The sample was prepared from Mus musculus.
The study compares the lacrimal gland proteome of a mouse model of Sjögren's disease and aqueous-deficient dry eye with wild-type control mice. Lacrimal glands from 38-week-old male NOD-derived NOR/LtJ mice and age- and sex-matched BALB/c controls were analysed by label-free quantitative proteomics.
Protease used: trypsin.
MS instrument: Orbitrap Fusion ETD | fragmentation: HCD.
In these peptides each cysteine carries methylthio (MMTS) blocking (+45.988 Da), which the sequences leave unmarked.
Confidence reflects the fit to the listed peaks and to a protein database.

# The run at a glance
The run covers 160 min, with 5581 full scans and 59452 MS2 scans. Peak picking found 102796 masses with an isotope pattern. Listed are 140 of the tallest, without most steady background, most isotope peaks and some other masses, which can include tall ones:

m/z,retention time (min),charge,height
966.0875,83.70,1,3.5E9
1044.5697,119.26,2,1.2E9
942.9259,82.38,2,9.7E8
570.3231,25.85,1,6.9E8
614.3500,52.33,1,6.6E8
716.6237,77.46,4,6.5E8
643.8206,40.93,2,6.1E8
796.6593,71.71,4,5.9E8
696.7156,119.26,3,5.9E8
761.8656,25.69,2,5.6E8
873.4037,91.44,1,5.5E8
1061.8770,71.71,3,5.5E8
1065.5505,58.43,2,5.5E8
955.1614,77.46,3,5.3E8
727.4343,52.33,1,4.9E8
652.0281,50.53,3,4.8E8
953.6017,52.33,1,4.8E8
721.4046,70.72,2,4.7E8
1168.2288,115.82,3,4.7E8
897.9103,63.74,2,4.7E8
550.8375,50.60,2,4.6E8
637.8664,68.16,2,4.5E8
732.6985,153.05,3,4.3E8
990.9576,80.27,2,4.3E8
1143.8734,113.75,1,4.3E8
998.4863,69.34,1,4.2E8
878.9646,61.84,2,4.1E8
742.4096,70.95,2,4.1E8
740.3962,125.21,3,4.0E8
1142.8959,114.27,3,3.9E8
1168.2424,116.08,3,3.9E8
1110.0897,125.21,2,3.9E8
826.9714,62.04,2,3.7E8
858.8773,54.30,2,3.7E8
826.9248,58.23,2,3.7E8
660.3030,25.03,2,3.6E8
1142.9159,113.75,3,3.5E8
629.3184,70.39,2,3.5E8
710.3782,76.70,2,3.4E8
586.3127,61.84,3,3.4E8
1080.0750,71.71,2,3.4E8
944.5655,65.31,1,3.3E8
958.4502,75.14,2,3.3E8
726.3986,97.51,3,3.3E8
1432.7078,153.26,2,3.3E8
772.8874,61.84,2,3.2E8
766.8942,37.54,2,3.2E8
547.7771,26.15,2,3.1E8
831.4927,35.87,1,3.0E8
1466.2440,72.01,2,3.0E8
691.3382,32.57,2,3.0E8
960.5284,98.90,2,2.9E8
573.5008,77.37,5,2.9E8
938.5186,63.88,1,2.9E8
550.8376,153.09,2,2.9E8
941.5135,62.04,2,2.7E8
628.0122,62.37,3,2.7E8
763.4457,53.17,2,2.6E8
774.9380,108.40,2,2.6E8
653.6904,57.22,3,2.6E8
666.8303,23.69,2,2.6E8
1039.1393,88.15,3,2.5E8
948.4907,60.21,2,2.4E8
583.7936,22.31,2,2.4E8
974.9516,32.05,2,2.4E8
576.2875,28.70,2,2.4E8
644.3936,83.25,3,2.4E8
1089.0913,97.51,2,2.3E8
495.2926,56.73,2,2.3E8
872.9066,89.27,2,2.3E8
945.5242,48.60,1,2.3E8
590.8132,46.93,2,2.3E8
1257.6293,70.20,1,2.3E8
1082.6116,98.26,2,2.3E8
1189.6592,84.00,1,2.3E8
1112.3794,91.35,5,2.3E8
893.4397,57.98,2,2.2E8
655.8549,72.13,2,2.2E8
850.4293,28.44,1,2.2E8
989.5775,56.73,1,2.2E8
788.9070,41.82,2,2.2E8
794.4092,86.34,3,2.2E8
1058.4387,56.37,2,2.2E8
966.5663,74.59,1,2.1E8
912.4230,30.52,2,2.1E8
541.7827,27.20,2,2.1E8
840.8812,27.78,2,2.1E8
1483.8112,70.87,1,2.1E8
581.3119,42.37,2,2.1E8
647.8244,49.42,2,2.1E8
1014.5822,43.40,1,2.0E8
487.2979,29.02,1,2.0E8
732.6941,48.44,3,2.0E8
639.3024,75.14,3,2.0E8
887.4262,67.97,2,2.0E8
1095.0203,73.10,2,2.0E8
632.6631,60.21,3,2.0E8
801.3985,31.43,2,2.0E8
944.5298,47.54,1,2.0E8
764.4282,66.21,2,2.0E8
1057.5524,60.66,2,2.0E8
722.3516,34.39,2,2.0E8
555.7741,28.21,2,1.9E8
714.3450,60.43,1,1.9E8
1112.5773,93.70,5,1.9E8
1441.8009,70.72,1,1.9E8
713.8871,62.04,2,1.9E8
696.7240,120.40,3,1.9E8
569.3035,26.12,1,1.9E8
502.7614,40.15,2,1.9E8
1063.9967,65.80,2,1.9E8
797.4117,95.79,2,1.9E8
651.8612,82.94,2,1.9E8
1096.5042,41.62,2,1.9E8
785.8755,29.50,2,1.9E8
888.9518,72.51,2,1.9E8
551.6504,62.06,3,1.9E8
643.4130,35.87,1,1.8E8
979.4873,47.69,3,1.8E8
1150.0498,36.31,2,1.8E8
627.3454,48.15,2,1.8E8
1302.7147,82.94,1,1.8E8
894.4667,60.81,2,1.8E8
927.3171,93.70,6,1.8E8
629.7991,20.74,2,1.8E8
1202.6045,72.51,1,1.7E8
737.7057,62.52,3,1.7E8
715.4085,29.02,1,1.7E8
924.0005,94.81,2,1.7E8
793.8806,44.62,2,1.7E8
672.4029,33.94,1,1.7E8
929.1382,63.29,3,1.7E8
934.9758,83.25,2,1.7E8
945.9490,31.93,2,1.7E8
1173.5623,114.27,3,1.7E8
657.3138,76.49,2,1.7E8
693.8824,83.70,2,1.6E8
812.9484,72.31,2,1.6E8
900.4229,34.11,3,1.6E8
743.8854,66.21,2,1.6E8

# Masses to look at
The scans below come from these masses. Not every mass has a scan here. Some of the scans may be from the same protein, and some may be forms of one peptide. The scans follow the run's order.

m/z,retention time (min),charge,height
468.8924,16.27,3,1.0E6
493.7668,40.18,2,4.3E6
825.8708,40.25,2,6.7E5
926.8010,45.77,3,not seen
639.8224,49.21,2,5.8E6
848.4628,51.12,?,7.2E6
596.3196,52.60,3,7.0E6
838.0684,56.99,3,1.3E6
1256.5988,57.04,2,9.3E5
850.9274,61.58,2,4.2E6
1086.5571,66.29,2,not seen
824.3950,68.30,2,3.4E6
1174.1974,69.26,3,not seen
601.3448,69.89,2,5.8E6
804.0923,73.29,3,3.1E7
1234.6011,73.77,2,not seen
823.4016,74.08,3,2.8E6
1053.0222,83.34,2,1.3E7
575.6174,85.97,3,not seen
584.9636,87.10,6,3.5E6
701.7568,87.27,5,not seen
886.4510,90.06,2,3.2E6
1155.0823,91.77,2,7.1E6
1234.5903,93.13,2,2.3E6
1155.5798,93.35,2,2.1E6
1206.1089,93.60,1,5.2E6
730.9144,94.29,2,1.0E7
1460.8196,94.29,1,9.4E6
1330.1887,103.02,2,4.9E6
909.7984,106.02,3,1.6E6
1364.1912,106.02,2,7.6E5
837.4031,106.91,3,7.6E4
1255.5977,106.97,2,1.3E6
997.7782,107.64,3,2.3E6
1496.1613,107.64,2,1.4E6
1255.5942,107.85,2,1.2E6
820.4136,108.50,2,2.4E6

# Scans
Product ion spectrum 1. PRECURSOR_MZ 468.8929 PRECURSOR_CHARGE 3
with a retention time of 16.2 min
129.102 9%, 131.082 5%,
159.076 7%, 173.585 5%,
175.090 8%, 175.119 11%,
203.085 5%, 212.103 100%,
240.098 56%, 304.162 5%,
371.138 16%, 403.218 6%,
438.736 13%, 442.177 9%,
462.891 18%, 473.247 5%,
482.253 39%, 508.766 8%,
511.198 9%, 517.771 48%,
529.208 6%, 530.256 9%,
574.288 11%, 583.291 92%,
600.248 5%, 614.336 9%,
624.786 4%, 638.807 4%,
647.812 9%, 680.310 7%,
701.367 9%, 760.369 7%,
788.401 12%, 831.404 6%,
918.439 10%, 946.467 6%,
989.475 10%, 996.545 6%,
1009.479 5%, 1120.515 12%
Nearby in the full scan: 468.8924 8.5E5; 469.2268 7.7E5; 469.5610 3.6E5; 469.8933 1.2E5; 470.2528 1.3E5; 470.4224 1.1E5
Interpreted peaks: y1 at 175.119 | parent-H2O+++ at 462.891 | b4 at 473.247 | y11++ at 624.786 | y10 at 1120.515
Likeliest peptide: RQSTASSM[Oxidation]LDHR
Estimated probability: 0.70
Could also be: another sequence or form (confidence 0.30)

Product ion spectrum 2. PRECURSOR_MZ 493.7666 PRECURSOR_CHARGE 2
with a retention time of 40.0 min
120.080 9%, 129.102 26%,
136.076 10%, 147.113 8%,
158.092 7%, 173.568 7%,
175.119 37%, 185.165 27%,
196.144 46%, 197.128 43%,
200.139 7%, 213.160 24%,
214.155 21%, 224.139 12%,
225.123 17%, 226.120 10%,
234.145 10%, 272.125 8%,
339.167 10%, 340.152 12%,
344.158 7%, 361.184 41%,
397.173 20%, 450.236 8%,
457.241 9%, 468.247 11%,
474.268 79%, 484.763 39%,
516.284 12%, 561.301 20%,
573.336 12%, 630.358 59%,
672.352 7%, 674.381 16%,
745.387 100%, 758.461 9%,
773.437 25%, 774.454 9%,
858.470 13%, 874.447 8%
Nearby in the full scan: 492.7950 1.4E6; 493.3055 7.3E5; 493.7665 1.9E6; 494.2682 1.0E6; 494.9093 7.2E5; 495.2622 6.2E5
Interpreted peaks: y1-NH3 at 158.092 | y1 at 175.119 | internal VL-CO at 185.165 | internal VL at 213.160 | a2 at 214.155 | b2-H2O at 224.139 | b2-NH3 at 225.123 | internal DGV at 272.125 | b3-H2O at 339.167 | b3-NH3 at 340.152 | y3-NH3 at 344.158 | y3 at 361.184 | b4-NH3 at 397.173 | y4-NH3 at 457.241 | y4 at 474.268 | parent-H2O++ at 484.763 | y5 at 573.336 | y6 at 630.358 | y7 at 745.387 | y8 at 858.470
Likeliest peptide: QLDGVLGER
Estimated probability: 0.99
Could also be: nothing close

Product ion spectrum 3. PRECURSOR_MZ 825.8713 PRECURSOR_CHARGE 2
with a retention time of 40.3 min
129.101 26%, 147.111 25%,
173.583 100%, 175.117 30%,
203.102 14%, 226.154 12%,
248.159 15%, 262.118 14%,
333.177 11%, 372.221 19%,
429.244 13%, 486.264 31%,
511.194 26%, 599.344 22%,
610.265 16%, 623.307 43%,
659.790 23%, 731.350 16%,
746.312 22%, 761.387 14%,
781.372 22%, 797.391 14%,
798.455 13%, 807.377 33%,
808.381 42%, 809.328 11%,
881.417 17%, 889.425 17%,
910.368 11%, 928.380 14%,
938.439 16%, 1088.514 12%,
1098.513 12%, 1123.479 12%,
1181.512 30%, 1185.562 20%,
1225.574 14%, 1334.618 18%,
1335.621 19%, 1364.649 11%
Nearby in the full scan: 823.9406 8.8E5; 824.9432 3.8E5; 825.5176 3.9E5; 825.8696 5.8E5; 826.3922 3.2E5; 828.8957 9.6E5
Interpreted peaks: y1-H2O at 129.101 | y1 at 147.111 | y2 at 248.159 | b2 at 262.118 | y4 at 511.194 | y5 at 610.265 | y12++ at 659.790 | y7-NH3 at 807.377 | b8-H2O at 809.328 | b9-H2O at 910.368 | b9 at 928.380 | y8 at 938.439 | y11 at 1181.512
Likeliest peptide: FNAHGDANTIVCNTK
Estimated probability: 0.99
Could also be: nothing close

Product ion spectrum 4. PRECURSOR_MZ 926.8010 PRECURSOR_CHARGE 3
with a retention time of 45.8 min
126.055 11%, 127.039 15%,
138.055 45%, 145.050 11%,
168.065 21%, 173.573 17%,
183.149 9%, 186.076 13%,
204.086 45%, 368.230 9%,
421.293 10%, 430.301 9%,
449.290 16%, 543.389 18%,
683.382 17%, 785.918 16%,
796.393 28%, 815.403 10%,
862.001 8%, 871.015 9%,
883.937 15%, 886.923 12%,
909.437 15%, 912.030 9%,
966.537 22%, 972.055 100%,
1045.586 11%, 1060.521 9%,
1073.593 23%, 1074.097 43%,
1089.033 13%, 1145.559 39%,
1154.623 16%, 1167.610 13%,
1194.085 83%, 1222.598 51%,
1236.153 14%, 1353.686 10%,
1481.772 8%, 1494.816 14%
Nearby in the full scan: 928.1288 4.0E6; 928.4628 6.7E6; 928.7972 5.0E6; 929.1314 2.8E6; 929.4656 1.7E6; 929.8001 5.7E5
Interpreted peaks: HexNAc fragment at 138.055 | HexNAc-2H2O at 168.065 | HexNAc-H2O at 186.076 | HexNAc at 204.086 | a4 at 421.293 | y4 at 430.301 | b4 at 449.290 | y5 at 543.389 | Y1++ at 972.055 | Y2++ at 1073.593 | Y2++ M+1 at 1074.097 | Y3++ at 1154.623
Likeliest peptide: VVLHPN[Glycan:HexNAc2Hex3Fuc1]HSVVDIGLIK
Estimated probability: 0.90
Could also be: nothing close

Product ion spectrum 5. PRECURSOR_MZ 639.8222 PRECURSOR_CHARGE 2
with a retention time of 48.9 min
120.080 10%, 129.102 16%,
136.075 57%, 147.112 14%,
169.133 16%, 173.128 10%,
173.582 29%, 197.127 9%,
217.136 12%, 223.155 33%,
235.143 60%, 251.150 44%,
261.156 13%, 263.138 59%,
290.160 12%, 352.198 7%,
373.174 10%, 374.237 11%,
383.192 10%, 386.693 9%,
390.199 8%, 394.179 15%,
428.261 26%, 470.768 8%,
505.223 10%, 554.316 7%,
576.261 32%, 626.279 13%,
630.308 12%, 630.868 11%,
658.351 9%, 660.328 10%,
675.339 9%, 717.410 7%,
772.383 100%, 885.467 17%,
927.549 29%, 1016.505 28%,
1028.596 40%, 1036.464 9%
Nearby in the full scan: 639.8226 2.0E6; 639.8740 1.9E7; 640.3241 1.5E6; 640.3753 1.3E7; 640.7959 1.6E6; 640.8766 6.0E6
Interpreted peaks: y1-H2O at 129.102 | imm Y at 136.075 | y1 at 147.112 | internal PV-CO at 169.133 | internal PV at 197.127 | a2 at 235.143 | b2 at 263.138 | y3-NH3 at 373.174 | internal PVAD at 383.192 | y7++ at 386.693 | y3 at 390.199 | b3 at 394.179 | y4 at 505.223 | y5 at 576.261 | internal PVADQD at 626.279 | y7 at 772.383 | y8 at 885.467 | y9 at 1016.505
Likeliest peptide: YVMLPVADQDK
Estimated probability: 0.99
Could also be: nothing close
Probable co-eluting peptide: HLTPITLELGGK, 2+, precursor 639.87. Ions: b2 at 251.150 | y3 at 261.156 | b3 at 352.198 | y4 at 374.237 | y7 at 717.410 | y9 at 927.549 | y10 at 1028.596

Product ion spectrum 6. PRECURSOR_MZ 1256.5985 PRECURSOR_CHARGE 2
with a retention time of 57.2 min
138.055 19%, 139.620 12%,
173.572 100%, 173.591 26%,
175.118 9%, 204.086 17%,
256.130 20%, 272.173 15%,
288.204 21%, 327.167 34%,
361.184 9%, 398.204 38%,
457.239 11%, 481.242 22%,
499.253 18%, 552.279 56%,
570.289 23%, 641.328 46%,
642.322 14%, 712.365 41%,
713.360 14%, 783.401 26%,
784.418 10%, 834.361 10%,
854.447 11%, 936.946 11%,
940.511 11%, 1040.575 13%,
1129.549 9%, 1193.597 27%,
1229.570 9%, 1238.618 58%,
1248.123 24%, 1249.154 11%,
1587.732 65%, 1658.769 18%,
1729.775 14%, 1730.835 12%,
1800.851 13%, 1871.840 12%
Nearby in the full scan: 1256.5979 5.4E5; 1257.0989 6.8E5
Interpreted peaks: b3 at 256.130 | b4 at 327.167 | b5 at 398.204 | b6-H2O at 481.242 | b6 at 499.253 | b7-H2O at 552.279 | b7 at 570.289 | b8 at 641.328 | b9 at 712.365 | b10 at 783.401 | b11 at 854.447 | y16 at 1587.732 | y17 at 1658.769 | y19 at 1800.851
Likeliest peptide: [Acetyl]-AAAAATAAAAAAPSGGGGGGEEERLEEK
Estimated probability: 0.90
Could also be: nothing close

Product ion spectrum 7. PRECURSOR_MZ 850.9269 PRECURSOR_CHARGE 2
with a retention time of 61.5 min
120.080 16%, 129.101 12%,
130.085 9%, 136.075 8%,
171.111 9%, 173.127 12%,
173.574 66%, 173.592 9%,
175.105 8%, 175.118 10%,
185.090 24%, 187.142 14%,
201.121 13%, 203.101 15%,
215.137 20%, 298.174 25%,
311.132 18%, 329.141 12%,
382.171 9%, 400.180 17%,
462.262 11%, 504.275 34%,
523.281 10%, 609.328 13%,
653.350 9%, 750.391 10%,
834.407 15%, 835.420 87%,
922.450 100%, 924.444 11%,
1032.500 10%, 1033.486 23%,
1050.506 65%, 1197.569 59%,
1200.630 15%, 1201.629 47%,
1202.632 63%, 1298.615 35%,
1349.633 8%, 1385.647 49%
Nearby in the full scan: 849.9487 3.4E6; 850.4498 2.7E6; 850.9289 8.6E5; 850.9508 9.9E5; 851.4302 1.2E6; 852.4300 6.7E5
Interpreted peaks: imm F at 120.080 | internal LS-CO at 173.127 | a2 at 175.105 | y1 at 175.118 | b2-H2O at 185.090 | internal TL-CO at 187.142 | internal LS at 201.121 | b2 at 203.101 | internal TL at 215.137 | b3-H2O at 298.174 | y4 at 462.262 | y5 at 609.328 | y7 at 835.420 | y8 at 922.450 | y9-H2O at 1032.500 | y9-NH3 at 1033.486 | y9 at 1050.506 | y10 at 1197.569 | y11 at 1298.615 | y12 at 1385.647
Likeliest peptide: TTLSTFQSPEFSVTR
Estimated probability: 0.99
Could also be: nothing close

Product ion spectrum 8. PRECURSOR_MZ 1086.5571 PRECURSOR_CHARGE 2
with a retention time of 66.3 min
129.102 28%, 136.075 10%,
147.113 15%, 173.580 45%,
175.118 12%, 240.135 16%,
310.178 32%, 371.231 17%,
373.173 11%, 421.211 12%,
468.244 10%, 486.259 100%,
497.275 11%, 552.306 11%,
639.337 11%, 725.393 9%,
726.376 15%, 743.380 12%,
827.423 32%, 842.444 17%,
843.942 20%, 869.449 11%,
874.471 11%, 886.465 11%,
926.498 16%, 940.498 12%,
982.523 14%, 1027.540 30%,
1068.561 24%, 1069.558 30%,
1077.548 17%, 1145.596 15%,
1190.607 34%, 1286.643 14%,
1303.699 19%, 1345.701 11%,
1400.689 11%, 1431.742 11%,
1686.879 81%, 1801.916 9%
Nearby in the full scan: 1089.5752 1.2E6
Interpreted peaks: y1-H2O at 129.102 | imm Y at 136.075 | y1 at 147.113 | b2-H2O at 240.135 | y2 at 310.178 | b3 at 371.231 | y3-H2O at 421.211 | b4-H2O at 468.244 | b4 at 486.259 | internal PGTQL at 497.275 | y4 at 552.306 | y5 at 639.337 | y6 at 726.376 | y7 at 827.423 | y15++ at 843.942 | b8 at 869.449 | y8 at 926.498 | b9 at 982.523 | y9 at 1027.540 | parent-H2O++ at 1077.548 | b10 at 1145.596 | y10 at 1190.607 | y11-NH3 at 1286.643 | y11 at 1303.699 | b12 at 1345.701 | y12 at 1431.742 | y15 at 1686.879 | y16 at 1801.916
Likeliest peptide: KEIDPGTQLYTVTSSLEYK
Estimated probability: 0.99
Could also be: nothing close

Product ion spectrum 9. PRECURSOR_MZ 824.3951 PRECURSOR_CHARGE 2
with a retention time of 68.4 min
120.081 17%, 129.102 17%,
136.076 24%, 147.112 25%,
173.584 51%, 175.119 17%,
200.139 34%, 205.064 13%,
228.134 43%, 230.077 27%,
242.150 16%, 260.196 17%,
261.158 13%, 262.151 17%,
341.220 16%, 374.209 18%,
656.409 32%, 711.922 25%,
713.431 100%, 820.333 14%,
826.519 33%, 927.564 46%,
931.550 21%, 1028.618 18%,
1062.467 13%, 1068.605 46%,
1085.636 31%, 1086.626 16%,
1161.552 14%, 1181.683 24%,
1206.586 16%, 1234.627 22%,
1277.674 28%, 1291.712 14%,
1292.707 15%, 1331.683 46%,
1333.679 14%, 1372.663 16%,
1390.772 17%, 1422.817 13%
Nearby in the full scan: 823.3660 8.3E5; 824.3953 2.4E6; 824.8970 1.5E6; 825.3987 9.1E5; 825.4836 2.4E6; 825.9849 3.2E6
Interpreted peaks: y1 at 175.119 | b2 at 230.077 | y2 at 262.151 | y6 at 656.409 | y7 at 713.431 | y8 at 826.519 | y9 at 927.564 | y10 at 1028.618 | y11-NH3 at 1068.605 | y11 at 1085.636 | y12 at 1234.627 | y13 at 1331.683
Likeliest peptide: NDSPCGTTIGPILASR
Estimated probability: 0.99
Could also be: nothing close

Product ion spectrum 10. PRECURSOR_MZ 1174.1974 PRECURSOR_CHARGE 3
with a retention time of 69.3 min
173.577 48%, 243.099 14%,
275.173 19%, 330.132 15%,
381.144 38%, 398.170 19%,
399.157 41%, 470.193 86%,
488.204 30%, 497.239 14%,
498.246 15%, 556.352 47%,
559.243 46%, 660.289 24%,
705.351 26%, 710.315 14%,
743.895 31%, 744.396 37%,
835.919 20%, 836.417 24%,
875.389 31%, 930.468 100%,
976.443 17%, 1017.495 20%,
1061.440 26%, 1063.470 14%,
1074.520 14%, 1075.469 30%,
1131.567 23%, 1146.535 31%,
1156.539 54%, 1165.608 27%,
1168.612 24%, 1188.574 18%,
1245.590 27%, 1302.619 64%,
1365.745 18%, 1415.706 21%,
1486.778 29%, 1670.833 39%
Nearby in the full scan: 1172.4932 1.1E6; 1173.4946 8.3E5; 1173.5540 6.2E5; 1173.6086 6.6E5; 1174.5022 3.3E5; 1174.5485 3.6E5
Interpreted peaks: b2 at 243.099 | y3 at 275.173 | b3 at 330.132 | b4-H2O at 399.157 | b5-H2O at 470.193 | b5 at 488.204 | y6 at 556.352 | b6 at 559.243 | b7 at 660.289 | y7 at 705.351 | y20++ at 835.919 | y20++ M+1 at 836.417 | b9 at 875.389 | y10 at 930.468 | y11 at 1017.495 | y12 at 1074.520 | y14 at 1188.574 | y15 at 1245.590 | y16 at 1302.619 | y17 at 1415.706 | y20 at 1670.833
Likeliest peptide: [Acetyl]-AESSAATQSPSVSSSSSGAEPSALGGGGGSPGACPALGAK
Estimated probability: 0.90
Could also be: nothing close

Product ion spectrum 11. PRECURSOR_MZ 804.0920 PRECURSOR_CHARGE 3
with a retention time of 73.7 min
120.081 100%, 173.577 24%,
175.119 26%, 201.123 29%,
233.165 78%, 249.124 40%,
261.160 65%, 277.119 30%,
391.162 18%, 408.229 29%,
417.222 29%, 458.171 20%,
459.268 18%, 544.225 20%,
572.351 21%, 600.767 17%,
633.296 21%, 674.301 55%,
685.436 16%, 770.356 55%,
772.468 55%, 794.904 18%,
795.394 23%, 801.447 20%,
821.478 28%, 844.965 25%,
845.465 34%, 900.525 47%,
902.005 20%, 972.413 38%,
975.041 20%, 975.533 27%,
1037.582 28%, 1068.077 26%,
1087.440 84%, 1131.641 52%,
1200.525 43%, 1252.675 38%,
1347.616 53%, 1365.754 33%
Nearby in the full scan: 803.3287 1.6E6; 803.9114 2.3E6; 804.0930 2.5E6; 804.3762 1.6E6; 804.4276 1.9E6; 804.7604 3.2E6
Interpreted peaks: imm F at 120.081 | y1 at 175.119 | a2 at 249.124 | b2 at 277.119 | b3 at 391.162 | y4 at 459.268 | y5 at 572.351 | y6 at 685.436 | y7 at 772.468 | y14++ at 801.447 | y15++ at 844.965 | y15++ M+1 at 845.465 | y8 at 900.525 | y17++ at 975.041 | y9 at 1037.582 | y11 at 1252.675 | y12 at 1365.754
Likeliest peptide: FENAFLSHVISQHQSLLGNIR
Estimated probability: 0.99
Could also be: nothing close

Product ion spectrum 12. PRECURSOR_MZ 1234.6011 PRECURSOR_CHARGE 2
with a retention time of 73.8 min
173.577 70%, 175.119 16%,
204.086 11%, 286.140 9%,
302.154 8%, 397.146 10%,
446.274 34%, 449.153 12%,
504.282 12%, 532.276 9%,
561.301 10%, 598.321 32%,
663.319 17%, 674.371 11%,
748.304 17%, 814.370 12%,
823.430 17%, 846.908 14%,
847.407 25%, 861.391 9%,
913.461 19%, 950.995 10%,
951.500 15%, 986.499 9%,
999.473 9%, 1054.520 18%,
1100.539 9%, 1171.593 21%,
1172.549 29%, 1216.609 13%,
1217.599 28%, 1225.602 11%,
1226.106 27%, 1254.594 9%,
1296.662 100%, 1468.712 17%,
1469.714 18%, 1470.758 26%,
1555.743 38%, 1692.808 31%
Interpreted peaks: y1 at 175.119 | internal DGL at 286.140 | internal GLM at 302.154 | internal HSGD at 397.146 | y4 at 446.274 | a5 at 504.282 | b5 at 532.276 | y5 at 561.301 | b6 at 663.319 | y7 at 823.430 | y15++ at 846.908 | y15++ M+1 at 847.407 | b8 at 913.461 | y8 at 986.499 | y9 at 1100.539 | b11 at 1172.549 | parent-H2O++ at 1225.602 | parent-H2O++ M+1 at 1226.106 | y11 at 1296.662 | y13 at 1468.712 | y13 M+1 at 1469.714 | y14 at 1555.743 | y15 at 1692.808
Likeliest peptide: FVDGLMIHSGDPVNYYVDTAVR
Estimated probability: 0.99
Could also be: nothing close

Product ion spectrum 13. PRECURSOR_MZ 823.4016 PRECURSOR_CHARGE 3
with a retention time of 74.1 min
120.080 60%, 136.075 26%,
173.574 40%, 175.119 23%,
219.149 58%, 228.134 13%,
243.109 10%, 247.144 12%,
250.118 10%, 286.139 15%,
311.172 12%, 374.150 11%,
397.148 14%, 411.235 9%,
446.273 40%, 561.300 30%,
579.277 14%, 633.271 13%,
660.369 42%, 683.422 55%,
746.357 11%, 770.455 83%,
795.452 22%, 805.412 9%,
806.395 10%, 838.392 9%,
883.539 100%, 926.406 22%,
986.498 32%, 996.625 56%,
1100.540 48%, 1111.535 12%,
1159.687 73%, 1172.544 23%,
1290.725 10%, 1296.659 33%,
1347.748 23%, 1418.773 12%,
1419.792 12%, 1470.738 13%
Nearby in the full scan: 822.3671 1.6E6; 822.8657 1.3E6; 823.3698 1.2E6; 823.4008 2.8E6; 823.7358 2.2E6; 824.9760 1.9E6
Same neutral mass as scan 12, in a different charge state and at about the same time. Recurring here: scan 12's b11, y1, y4, y5, y8, y9 and y11.
Interpreted peaks: imm F at 120.080 | imm Y at 136.075 | y1 at 175.119 | a2 at 219.149 | b2 at 247.144 | internal DGL at 286.139 | internal PVN at 311.172 | internal HSGD at 397.148 | y4 at 446.273 | y5 at 561.300 | y6 at 660.369 | y15-NH3++ at 838.392 | y8 at 986.498 | y9 at 1100.540 | y20++ at 1111.535 | b11 at 1172.544 | y11 at 1296.659
Likeliest peptide: FVDGLMIHSGDPVNYYVDTAVR
Estimated probability: 0.90
Could also be: nothing close
Probable co-eluting peptide: INAGMYILSPAVLQR, 2+, precursor 823.46. Ions: b2 at 228.134 | y6 at 683.422 | y7 at 770.455 | y8 at 883.539 | y9 at 996.625 | y10 at 1159.687 | y11 at 1290.725 | y12 at 1347.748

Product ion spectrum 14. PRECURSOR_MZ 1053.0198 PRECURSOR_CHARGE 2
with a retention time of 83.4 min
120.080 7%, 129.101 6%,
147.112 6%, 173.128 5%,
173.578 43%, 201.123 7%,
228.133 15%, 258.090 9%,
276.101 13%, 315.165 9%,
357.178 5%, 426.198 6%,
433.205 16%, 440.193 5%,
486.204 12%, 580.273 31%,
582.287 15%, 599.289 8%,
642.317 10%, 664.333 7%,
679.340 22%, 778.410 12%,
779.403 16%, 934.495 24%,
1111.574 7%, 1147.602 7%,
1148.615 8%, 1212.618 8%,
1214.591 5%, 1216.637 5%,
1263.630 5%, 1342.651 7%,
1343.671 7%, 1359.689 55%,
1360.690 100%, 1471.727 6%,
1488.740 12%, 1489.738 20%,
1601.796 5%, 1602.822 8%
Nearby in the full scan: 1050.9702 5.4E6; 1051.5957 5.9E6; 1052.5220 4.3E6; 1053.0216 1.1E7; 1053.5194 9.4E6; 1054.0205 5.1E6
Interpreted peaks: imm F at 120.080 | y1-H2O at 129.101 | y1 at 147.112 | internal SL-CO at 173.128 | internal SL at 201.123 | internal LN at 228.133 | b3-H2O at 258.090 | b3 at 276.101 | internal SLN at 315.165 | internal NLE at 357.178 | internal PDNV at 426.198 | y4 at 433.205 | b5-NH3 at 486.204 | y5 at 580.273 | internal PDNVGV at 582.287 | b6-NH3 at 599.289 | y6 at 679.340 | y7 at 778.410 | y9 at 934.495 | y11 at 1147.602 | y11 M+1 at 1148.615 | y13-NH3 at 1342.651 | y13 at 1359.689 | y13 M+1 at 1360.690 | y14 at 1488.740 | y14 M+1 at 1489.738 | y15 at 1601.796
Likeliest peptide: GMSLNLEPDNVGVVVFGNDK with an M+1 precursor
Estimated probability: 0.45
Could also be: GMSLNLEPDN[Deamidated]VGVVVFGNDK (confidence 0.35); another sequence or form (confidence 0.20)

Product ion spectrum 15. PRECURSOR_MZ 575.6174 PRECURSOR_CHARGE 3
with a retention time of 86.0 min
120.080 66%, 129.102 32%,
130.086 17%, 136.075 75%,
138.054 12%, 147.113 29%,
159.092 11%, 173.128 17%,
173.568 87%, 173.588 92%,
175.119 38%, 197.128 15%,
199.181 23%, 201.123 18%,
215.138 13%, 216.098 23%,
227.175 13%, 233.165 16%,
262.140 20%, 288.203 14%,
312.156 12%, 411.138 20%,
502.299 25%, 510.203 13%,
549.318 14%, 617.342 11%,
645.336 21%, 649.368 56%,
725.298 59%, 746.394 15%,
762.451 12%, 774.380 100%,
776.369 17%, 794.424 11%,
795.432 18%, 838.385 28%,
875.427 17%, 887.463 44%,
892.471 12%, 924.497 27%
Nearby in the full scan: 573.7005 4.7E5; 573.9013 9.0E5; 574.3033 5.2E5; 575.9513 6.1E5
Interpreted peaks: y1-H2O at 129.102 | y1-NH3 at 130.086 | imm Y at 136.075 | y1 at 147.113 | y2 at 262.140 | y3 at 411.138 | y4 at 510.203 | a5 at 617.342 | b5 at 645.336 | y6 at 725.298 | b6 at 774.380 | y7 at 838.385 | b7 at 887.463
Likeliest peptide: YRDPLEIISQVCDK
Estimated probability: 0.99
Could also be: nothing close

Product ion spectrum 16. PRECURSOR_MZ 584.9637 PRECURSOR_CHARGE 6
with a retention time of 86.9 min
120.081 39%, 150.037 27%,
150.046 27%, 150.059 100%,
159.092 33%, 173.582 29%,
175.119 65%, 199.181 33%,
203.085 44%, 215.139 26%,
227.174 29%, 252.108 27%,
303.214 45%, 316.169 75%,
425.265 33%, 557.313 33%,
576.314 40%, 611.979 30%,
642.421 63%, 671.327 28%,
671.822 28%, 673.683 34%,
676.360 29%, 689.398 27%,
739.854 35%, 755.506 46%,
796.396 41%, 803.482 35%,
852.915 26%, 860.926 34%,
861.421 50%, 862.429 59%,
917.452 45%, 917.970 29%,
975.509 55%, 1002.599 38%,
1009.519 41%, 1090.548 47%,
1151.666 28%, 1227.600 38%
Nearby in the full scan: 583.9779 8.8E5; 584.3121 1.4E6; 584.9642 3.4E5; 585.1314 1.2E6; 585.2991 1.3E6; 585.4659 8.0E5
Interpreted peaks: y1 at 175.119 | internal LI-CO at 199.181 | b2 at 203.085 | internal LI at 227.174 | internal HN at 252.108 | b3 at 316.169 | y3 at 425.265 | b5 at 557.313 | y15+++ at 611.979 | y11++ at 671.327 | y5 at 676.360 | y12++ at 739.854 | y13++ at 796.396 | y14++ at 860.926 | y14++ M+1 at 861.421 | y7 at 862.429 | y15++ at 917.452 | y8 at 975.509 | y17++ at 1009.519 | y9 at 1090.548 | y10 at 1227.600
Likeliest peptide: MALIQMGSVEEAVQALIELHNHDLGENHHLR
Estimated probability: 0.99
Could also be: nothing close

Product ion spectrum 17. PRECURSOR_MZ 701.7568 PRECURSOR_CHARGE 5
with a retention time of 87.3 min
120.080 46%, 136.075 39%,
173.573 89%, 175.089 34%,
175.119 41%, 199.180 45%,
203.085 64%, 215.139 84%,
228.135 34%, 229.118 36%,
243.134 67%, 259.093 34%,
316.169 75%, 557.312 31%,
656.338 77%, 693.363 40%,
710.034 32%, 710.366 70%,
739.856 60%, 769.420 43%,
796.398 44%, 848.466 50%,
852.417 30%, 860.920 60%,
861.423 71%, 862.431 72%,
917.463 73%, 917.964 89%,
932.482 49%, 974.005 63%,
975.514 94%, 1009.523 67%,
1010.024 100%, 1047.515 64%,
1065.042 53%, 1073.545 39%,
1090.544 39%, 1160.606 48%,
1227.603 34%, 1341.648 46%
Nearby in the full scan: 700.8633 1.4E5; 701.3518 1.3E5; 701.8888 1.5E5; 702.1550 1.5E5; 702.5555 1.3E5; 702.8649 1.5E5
The same neutral mass as scan 16, in a different charge state and at about the same time. Recurring here: that scan's y8, y9, y10, y12++, y13++, y14++, y15++ and y17++.
Interpreted peaks: a2 at 175.089 | y1 at 175.119 | b2 at 203.085 | internal IE-CO at 215.139 | internal VQ at 228.135 | internal VE at 229.118 | internal IE at 243.134 | internal EE at 259.093 | b3 at 316.169 | b5 at 557.312 | y12++ at 739.856 | y13++ at 796.398 | y14++ at 860.920 | y14++ M+1 at 861.423 | y7 at 862.431 | y15++ at 917.463 | y15++ M+1 at 917.964 | y16++ at 974.005 | y8 at 975.514 | y17++ at 1009.523 | y17++ M+1 at 1010.024 | y18-NH3++ at 1065.042 | y18++ at 1073.545 | y9 at 1090.544 | y10 at 1227.603 | y11 at 1341.648
Likeliest peptide: MALIQMGSVEEAVQALIELHNHDLGENHHLR
Estimated probability: 0.99
Could also be: nothing close

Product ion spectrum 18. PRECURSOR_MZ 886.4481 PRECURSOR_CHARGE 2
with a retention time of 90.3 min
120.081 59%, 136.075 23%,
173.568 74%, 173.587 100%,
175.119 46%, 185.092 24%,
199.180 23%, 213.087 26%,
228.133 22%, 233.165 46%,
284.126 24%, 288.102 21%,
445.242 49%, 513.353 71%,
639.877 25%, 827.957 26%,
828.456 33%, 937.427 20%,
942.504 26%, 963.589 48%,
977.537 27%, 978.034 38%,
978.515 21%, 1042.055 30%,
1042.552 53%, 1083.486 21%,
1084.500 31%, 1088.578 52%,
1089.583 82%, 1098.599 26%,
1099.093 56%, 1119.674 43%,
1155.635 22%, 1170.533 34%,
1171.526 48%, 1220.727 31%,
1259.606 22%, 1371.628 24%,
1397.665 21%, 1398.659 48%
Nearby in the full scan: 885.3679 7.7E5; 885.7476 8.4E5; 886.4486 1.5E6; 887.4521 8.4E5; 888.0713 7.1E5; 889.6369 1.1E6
Interpreted peaks: imm F at 120.081 | b2-H2O at 213.087 | b3-H2O at 284.126 | y8 at 963.589 | y10 at 1119.674 | y11 at 1220.727
Likeliest peptide: ETACTTGVLQTLTLFK
Estimated probability: 0.60
Could also be: another sequence or form (confidence 0.40)

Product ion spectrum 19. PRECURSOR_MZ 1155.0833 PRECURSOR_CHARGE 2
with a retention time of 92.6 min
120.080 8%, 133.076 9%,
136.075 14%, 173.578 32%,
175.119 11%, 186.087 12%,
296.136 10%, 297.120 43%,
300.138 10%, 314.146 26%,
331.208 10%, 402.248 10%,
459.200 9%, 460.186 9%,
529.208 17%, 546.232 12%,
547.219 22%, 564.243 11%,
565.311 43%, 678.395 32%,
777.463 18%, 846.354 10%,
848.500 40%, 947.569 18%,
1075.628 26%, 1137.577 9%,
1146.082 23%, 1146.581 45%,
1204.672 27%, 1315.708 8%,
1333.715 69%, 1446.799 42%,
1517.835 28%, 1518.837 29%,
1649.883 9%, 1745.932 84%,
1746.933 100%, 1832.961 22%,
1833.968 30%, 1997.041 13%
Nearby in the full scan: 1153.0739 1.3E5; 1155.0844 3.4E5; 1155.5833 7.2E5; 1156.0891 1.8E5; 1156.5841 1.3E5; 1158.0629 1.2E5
Interpreted peaks: imm Y at 136.075 | y1 at 175.119 | b2 at 186.087 | b3-H2O at 296.136 | b3-NH3 at 297.120 | internal PMA at 300.138 | b3 at 314.146 | y3 at 331.208 | y4 at 402.248 | b4-H2O at 459.200 | b4-NH3 at 460.186 | b5-H2O at 546.232 | b5-NH3 at 547.219 | b5 at 564.243 | y5 at 565.311 | y6 at 678.395 | y7 at 777.463 | b8-NH3 at 846.354 | y8 at 848.500 | y9 at 947.569 | y10 at 1075.628 | parent-H2O++ at 1146.082 | parent-NH3++ at 1146.581 | y11 at 1204.672 | y12-H2O at 1315.708 | y12 at 1333.715 | y13 at 1446.799 | y14 at 1517.835 | y14 M+1 at 1518.837 | y16 at 1745.932 | y16 M+1 at 1746.933 | y17 at 1832.961 | y17 M+1 at 1833.968
Likeliest peptide: QGQYSPMAIEEQVAVIYAGVR
Estimated probability: 0.99
Could also be: nothing close

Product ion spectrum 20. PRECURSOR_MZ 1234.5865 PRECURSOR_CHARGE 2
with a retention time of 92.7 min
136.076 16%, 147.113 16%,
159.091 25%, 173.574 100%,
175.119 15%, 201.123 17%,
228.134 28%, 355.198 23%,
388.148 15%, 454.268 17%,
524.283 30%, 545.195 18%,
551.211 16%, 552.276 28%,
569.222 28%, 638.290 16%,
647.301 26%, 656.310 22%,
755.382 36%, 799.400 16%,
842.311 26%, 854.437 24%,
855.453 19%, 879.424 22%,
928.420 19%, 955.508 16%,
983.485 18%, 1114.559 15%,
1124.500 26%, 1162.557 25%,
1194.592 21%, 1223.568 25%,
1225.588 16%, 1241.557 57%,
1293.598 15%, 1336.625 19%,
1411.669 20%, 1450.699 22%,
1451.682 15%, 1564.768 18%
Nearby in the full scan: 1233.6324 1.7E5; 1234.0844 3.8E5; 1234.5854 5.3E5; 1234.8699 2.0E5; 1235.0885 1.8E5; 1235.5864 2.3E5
Interpreted peaks: imm Y at 136.076 | y1 at 147.113 | b10 at 1114.559 | parent-H2O++ at 1225.588 | y10 at 1241.557 | y11-H2O at 1336.625 | y12 at 1411.669 | b14-NH3 at 1564.768
Likeliest peptide: LMDLDVEQLGIPEQEYSCVIK
Estimated probability: 0.60
Could also be: another sequence or form (confidence 0.40)
Probable co-eluting peptide: AGVLSQADYLNLVQCETLEDLK, 2+, precursor 1234.60. Ions: b3 at 228.134 | y9 at 1124.500 | y10 at 1223.568 | y12 at 1450.699

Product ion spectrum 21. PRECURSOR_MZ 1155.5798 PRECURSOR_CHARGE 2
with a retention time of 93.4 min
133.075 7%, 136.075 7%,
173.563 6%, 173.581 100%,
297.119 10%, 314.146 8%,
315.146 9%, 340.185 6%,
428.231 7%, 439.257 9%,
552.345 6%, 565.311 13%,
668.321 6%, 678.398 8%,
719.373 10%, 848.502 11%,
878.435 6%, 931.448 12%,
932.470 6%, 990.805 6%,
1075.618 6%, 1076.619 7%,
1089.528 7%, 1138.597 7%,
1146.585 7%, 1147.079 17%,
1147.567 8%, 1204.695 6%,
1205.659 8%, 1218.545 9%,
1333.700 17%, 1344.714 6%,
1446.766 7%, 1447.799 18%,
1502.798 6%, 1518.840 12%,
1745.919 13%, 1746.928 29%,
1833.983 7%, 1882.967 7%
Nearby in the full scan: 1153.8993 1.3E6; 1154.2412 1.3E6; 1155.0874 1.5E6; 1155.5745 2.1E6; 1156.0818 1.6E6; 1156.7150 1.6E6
Compared with scan 19, this peptide measures about 0.99 Da heavier. The peaks in common include scan 19's b3, y5, y6 and y8. Moved by the same mass: scan 19's y10 to 1076.619, y11 to 1205.659, y13 to 1447.799, y14 to 1518.840, y16 to 1746.928.
Interpreted peaks: imm Y at 136.075 | b3-NH3 at 297.119 | b3 at 314.146 | y5 at 565.311 | y6 at 678.398 | y8 at 848.502 | y10 at 1076.619 | parent-H2O++ at 1146.585 | parent-NH3++ at 1147.079 | y11 at 1205.659 | y13 at 1447.799 | y14 at 1518.840 | y16 at 1746.928 | y17 at 1833.983
Likeliest peptide: QGQYSPMAIEEQ[Deamidated]VAVIYAGVR
Estimated probability: 0.85
Could also be: another sequence or form (confidence 0.15)

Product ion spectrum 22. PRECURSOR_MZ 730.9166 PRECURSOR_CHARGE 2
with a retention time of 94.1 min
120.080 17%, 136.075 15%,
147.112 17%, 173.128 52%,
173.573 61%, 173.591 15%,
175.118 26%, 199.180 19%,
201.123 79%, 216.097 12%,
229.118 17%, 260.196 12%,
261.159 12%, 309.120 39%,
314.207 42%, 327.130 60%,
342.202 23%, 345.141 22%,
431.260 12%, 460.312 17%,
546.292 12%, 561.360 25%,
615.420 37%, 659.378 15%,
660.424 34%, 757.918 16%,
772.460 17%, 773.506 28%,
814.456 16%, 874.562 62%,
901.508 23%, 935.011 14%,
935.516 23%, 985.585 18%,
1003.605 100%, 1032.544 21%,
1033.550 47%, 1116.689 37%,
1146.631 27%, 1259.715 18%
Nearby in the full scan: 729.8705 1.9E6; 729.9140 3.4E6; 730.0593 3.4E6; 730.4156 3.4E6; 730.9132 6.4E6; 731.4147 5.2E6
Interpreted peaks: y1 at 147.112 | y2 at 260.196 | internal TLV at 314.207 | b3-H2O at 327.130 | b3 at 345.141 | y4 at 460.312 | y5 at 561.360 | y6 at 660.424 | y7 at 773.506 | y8 at 874.562 | y9-H2O at 985.585 | y9 at 1003.605 | y10 at 1116.689
Likeliest peptide: ESQIETLVTSLLK
Estimated probability: 0.99
Could also be: nothing close

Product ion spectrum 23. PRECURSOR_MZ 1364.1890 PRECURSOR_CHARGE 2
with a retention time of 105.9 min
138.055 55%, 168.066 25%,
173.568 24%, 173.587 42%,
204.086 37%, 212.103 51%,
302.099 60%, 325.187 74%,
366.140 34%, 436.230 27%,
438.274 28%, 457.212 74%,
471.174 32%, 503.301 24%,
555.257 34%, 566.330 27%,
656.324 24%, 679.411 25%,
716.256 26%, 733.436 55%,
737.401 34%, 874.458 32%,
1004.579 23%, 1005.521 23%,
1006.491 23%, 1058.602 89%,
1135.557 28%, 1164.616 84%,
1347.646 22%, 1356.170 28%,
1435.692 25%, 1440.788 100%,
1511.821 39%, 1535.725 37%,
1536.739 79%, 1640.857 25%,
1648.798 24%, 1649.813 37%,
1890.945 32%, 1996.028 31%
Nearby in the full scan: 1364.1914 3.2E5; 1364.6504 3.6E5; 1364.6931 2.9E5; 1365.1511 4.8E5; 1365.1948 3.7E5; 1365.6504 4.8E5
Interpreted peaks: b3 at 302.099 | y4 at 503.301 | y6 at 737.401 | y7 at 874.458 | y13 at 1535.725 | y14 at 1648.798 | y14 M+1 at 1649.813
Likeliest peptide: DDAVPNLIQLITNSVEMHAYTVQR
Estimated probability: 0.90
Could also be: nothing close
Probable co-eluting peptide: QCPIMDPAWEAPEGVPIDAIIFGGR, 2+, precursor 1364.65. Ions: y4 at 436.230 | y7 at 733.436 | y10 at 1058.602 | y14 at 1440.788 | y15 at 1511.821

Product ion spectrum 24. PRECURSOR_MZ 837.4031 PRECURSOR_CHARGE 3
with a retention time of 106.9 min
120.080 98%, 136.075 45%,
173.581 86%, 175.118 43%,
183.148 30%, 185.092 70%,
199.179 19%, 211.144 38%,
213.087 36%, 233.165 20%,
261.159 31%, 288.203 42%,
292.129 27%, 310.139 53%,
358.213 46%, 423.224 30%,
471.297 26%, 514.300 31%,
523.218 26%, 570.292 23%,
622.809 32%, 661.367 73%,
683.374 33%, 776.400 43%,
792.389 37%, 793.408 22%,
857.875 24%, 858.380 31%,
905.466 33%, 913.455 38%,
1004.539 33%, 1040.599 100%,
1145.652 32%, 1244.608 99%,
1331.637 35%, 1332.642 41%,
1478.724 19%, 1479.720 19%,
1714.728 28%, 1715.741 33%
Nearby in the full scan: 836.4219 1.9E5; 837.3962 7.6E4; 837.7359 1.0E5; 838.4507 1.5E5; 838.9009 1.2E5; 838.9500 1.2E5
Interpreted peaks: imm F at 120.080 | y1 at 175.118 | internal PL-CO at 183.148 | a2 at 185.092 | internal PL at 211.144 | b2 at 213.087 | internal LF-CO at 233.165 | internal LF at 261.159 | y2 at 288.203 | b3-H2O at 292.129 | b3 at 310.139 | internal PLF at 358.213 | b4 at 423.224 | internal PLFL at 471.297 | y4 at 514.300 | b5 at 570.292 | y10++ at 622.809 | y5 at 661.367 | b6 at 683.374 | y6 at 776.400 | y14++ at 857.875 | y14++ M+1 at 858.380 | y7 at 913.455 | y10 at 1244.608 | y11 at 1331.637 | y11 M+1 at 1332.642 | y12 at 1478.724 | y12 M+1 at 1479.720 | y14 at 1714.728 | y14 M+1 at 1715.741
Likeliest peptide: DPPLFLISCFSPSFHDFPELR
Estimated probability: 0.99
Could also be: nothing close

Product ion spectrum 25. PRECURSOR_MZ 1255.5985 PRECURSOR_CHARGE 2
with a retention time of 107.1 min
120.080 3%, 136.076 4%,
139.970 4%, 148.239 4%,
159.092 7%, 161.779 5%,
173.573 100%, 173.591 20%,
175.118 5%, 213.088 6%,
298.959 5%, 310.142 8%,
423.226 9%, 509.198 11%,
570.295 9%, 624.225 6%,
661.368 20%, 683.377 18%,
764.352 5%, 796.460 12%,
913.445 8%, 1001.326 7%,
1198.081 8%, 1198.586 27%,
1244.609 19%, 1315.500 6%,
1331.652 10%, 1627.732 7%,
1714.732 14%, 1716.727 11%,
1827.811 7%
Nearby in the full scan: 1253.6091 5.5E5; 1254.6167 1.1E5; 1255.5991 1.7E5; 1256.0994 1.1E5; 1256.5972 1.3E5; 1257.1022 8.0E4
The same neutral mass as scan 24, in a different charge state and at about the same time. Recurring here: that scan's b5, b6, y1, y5, y7, y10, y11 and y14.
Interpreted peaks: imm F at 120.080 | y1 at 175.118 | b2 at 213.088 | b3 at 310.142 | b4 at 423.226 | b5 at 570.295 | y5 at 661.368 | b6 at 683.377 | b7 at 796.460 | y7 at 913.445 | y20++ at 1198.081 | y10 at 1244.609 | y11 at 1331.652 | y13 at 1627.732 | y14 at 1714.732 | y15 at 1827.811
Likeliest peptide: DPPLFLISCFSPSFHDFPELR
Estimated probability: 0.99
Could also be: nothing close

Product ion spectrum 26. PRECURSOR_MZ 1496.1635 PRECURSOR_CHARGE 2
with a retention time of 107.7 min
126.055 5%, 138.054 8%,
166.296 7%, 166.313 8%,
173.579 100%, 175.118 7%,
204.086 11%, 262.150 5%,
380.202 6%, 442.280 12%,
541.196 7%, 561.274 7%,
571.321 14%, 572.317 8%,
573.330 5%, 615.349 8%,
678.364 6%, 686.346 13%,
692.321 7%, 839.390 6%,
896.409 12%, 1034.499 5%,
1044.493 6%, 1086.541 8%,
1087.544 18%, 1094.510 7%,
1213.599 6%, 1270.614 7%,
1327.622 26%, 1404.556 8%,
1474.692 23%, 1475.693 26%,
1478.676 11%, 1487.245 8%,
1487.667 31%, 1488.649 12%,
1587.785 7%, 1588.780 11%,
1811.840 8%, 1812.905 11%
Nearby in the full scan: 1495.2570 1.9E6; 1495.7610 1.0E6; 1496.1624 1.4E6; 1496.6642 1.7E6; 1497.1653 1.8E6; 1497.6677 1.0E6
Interpreted peaks: y1 at 175.118 | y2 at 262.150 | b8-H2O at 541.196 | y5 at 561.274 | y6 at 692.321 | y7 at 839.390 | y8 at 896.409 | y11 at 1213.599 | y12 at 1270.614 | y13 at 1327.622 | b15 at 1404.556 | y14 at 1474.692 | y14 M+1 at 1475.693 | parent-NH3++ at 1487.667 | y15 at 1587.785 | y15 M+1 at 1588.780 | y17 at 1811.840
Likeliest peptide: EGSGGGGGMDDIFSHIFGGGLFGFMGNQSR
Estimated probability: 0.90
Could also be: nothing close

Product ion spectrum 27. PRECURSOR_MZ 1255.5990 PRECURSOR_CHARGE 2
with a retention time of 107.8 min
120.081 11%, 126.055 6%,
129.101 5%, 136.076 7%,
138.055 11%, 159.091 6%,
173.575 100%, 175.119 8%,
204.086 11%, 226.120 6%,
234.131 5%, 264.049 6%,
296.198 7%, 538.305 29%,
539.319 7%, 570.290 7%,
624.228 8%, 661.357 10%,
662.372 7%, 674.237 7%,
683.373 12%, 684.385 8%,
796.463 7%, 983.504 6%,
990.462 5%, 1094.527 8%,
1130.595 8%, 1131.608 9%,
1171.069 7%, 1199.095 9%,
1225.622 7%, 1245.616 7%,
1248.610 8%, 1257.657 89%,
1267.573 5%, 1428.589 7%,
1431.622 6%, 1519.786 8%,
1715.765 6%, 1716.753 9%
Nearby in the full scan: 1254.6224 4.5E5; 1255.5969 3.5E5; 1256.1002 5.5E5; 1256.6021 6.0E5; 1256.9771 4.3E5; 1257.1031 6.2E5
Same precursor as scan 25. Shared peaks include scan 25's b5, b6, b7, y1 and y5.
Interpreted peaks: imm F at 120.081 | y1 at 175.119 | b5 at 570.290 | y5 at 661.357 | b6 at 683.373 | b7 at 796.463
Likeliest peptide: DPPLFLISCFSPSFHDFPELR
Estimated probability: 0.90
Could also be: nothing close

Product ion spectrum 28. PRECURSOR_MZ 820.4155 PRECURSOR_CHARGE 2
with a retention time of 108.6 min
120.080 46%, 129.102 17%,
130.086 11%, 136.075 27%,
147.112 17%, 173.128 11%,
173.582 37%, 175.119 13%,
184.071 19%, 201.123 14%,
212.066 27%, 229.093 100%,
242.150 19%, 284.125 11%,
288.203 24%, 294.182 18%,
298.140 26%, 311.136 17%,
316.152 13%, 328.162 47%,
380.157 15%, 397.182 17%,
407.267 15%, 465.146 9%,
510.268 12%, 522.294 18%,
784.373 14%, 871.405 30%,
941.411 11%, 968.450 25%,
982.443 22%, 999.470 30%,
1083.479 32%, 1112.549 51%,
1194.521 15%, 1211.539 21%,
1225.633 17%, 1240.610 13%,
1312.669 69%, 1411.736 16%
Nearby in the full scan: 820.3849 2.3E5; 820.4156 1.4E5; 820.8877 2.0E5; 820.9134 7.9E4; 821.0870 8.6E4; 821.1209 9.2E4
Interpreted peaks: imm F at 120.080 | y1-H2O at 129.102 | y1-NH3 at 130.086 | y1 at 147.112 | internal SL-CO at 173.128 | internal SL at 201.123 | b2-NH3 at 212.066 | b2 at 229.093 | internal LQ at 242.150 | y2 at 294.182 | b3-NH3 at 311.136 | b3 at 328.162 | b4-H2O at 397.182 | y3 at 407.267 | internal SCID at 465.146 | b5-H2O at 510.268 | y4 at 522.294 | y6 at 784.373 | y7 at 871.405 | y8-NH3 at 982.443 | y8 at 999.470 | y9 at 1112.549 | y10 at 1225.633 | y11 at 1312.669 | y12 at 1411.736
Likeliest peptide: NNVSLLQSCIDLFK
Estimated probability: 0.99
Could also be: nothing close

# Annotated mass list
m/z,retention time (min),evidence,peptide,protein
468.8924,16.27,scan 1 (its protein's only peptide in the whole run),RQSTASSM[Oxidation]LDHR (uncertain),"Apba2, if the peptide is right (rests on one peptide)"
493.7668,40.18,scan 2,QLDGVLGER,"Krt5 (or a close relative), a contaminant"
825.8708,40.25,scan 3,FNAHGDANTIVCNTK,Lgals1
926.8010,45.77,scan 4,VVLHPN[Glycan:HexNAc2Hex3Fuc1]HSVVDIGLIK,Hp
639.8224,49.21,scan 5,YVMLPVADQDK,Hp
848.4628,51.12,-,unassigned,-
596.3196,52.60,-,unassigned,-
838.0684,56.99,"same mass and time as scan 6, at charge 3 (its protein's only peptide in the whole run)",[Acetyl]-AAAAATAAAAAAPSGGGGGGEEERLEEK,Mecp2 (or a close relative) (rests on one peptide)
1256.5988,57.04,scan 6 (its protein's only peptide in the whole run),[Acetyl]-AAAAATAAAAAAPSGGGGGGEEERLEEK,Mecp2 (or a close relative) (rests on one peptide)
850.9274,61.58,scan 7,TTLSTFQSPEFSVTR,Snx5
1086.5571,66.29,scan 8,KEIDPGTQLYTVTSSLEYK,Alcam
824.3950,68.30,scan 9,NDSPCGTTIGPILASR,Dnpep
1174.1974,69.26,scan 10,[Acetyl]-AESSAATQSPSVSSSSSGAEPSALGGGGGSPGACPALGAK,Rtn3
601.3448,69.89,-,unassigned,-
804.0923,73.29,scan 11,FENAFLSHVISQHQSLLGNIR,Atp5f1a
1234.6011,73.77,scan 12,FVDGLMIHSGDPVNYYVDTAVR,Rps3
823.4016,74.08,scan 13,FVDGLMIHSGDPVNYYVDTAVR,Rps3
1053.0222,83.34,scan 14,GMSLNLEPDNVGVVVFGNDK with an M+1 precursor (only a guess),"Atp5f1a, if the peptide is right"
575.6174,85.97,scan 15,YRDPLEIISQVCDK,Igtp
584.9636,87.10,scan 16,MALIQMGSVEEAVQALIELHNHDLGENHHLR,Ptbp1
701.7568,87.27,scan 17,MALIQMGSVEEAVQALIELHNHDLGENHHLR,Ptbp1
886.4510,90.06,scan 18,ETACTTGVLQTLTLFK (uncertain),"Dnpep, if the peptide is right"
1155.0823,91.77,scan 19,QGQYSPMAIEEQVAVIYAGVR,Atp5f1a
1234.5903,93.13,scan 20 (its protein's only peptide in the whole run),LMDLDVEQLGIPEQEYSCVIK (uncertain),"Pcna, if the peptide is right (rests on one peptide)"
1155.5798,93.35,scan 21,QGQYSPMAIEEQ[Deamidated]VAVIYAGVR,Atp5f1a
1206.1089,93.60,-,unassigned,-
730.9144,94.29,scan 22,ESQIETLVTSLLK,Mia2
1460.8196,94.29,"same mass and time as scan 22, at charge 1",ESQIETLVTSLLK,Mia2
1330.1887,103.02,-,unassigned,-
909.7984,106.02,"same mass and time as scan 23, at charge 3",DDAVPNLIQLITNSVEMHAYTVQR,Ap1g1
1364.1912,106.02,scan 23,DDAVPNLIQLITNSVEMHAYTVQR,Ap1g1
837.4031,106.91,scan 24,DPPLFLISCFSPSFHDFPELR,Igtp
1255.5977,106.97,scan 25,DPPLFLISCFSPSFHDFPELR,Igtp
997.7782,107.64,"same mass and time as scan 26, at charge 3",EGSGGGGGMDDIFSHIFGGGLFGFMGNQSR,Dnaja2
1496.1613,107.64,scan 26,EGSGGGGGMDDIFSHIFGGGLFGFMGNQSR,Dnaja2
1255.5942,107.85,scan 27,DPPLFLISCFSPSFHDFPELR,Igtp
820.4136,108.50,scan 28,NNVSLLQSCIDLFK,Snx5

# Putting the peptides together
- Scans 4 and 5: 2 peptides of Haptoglobin (Hp, Q61646). These scans cover residues 177-192 and 239-249 of its 347 residues.
- Scans 7 and 28: 2 peptides of Sorting nexin-5 (Snx5, Q9D8U8). These scans cover residues 53-67 and 389-402 of its 404 residues.
- Scans 11, 19 and 21: 2 peptides of ATP synthase F(1) complex subunit alpha, mitochondrial (Atp5f1a, Q03265). These scans cover residues 473-493 and 507-527 of its 553 residues. Scan 14 may belong here too.
- Scans 15, 24, 25 and 27: 2 peptides of Immunity-related GTPase family M protein 3 (Igtp, Q9DCE9). These scans cover residues 234-254 and 266-279 of its 423 residues.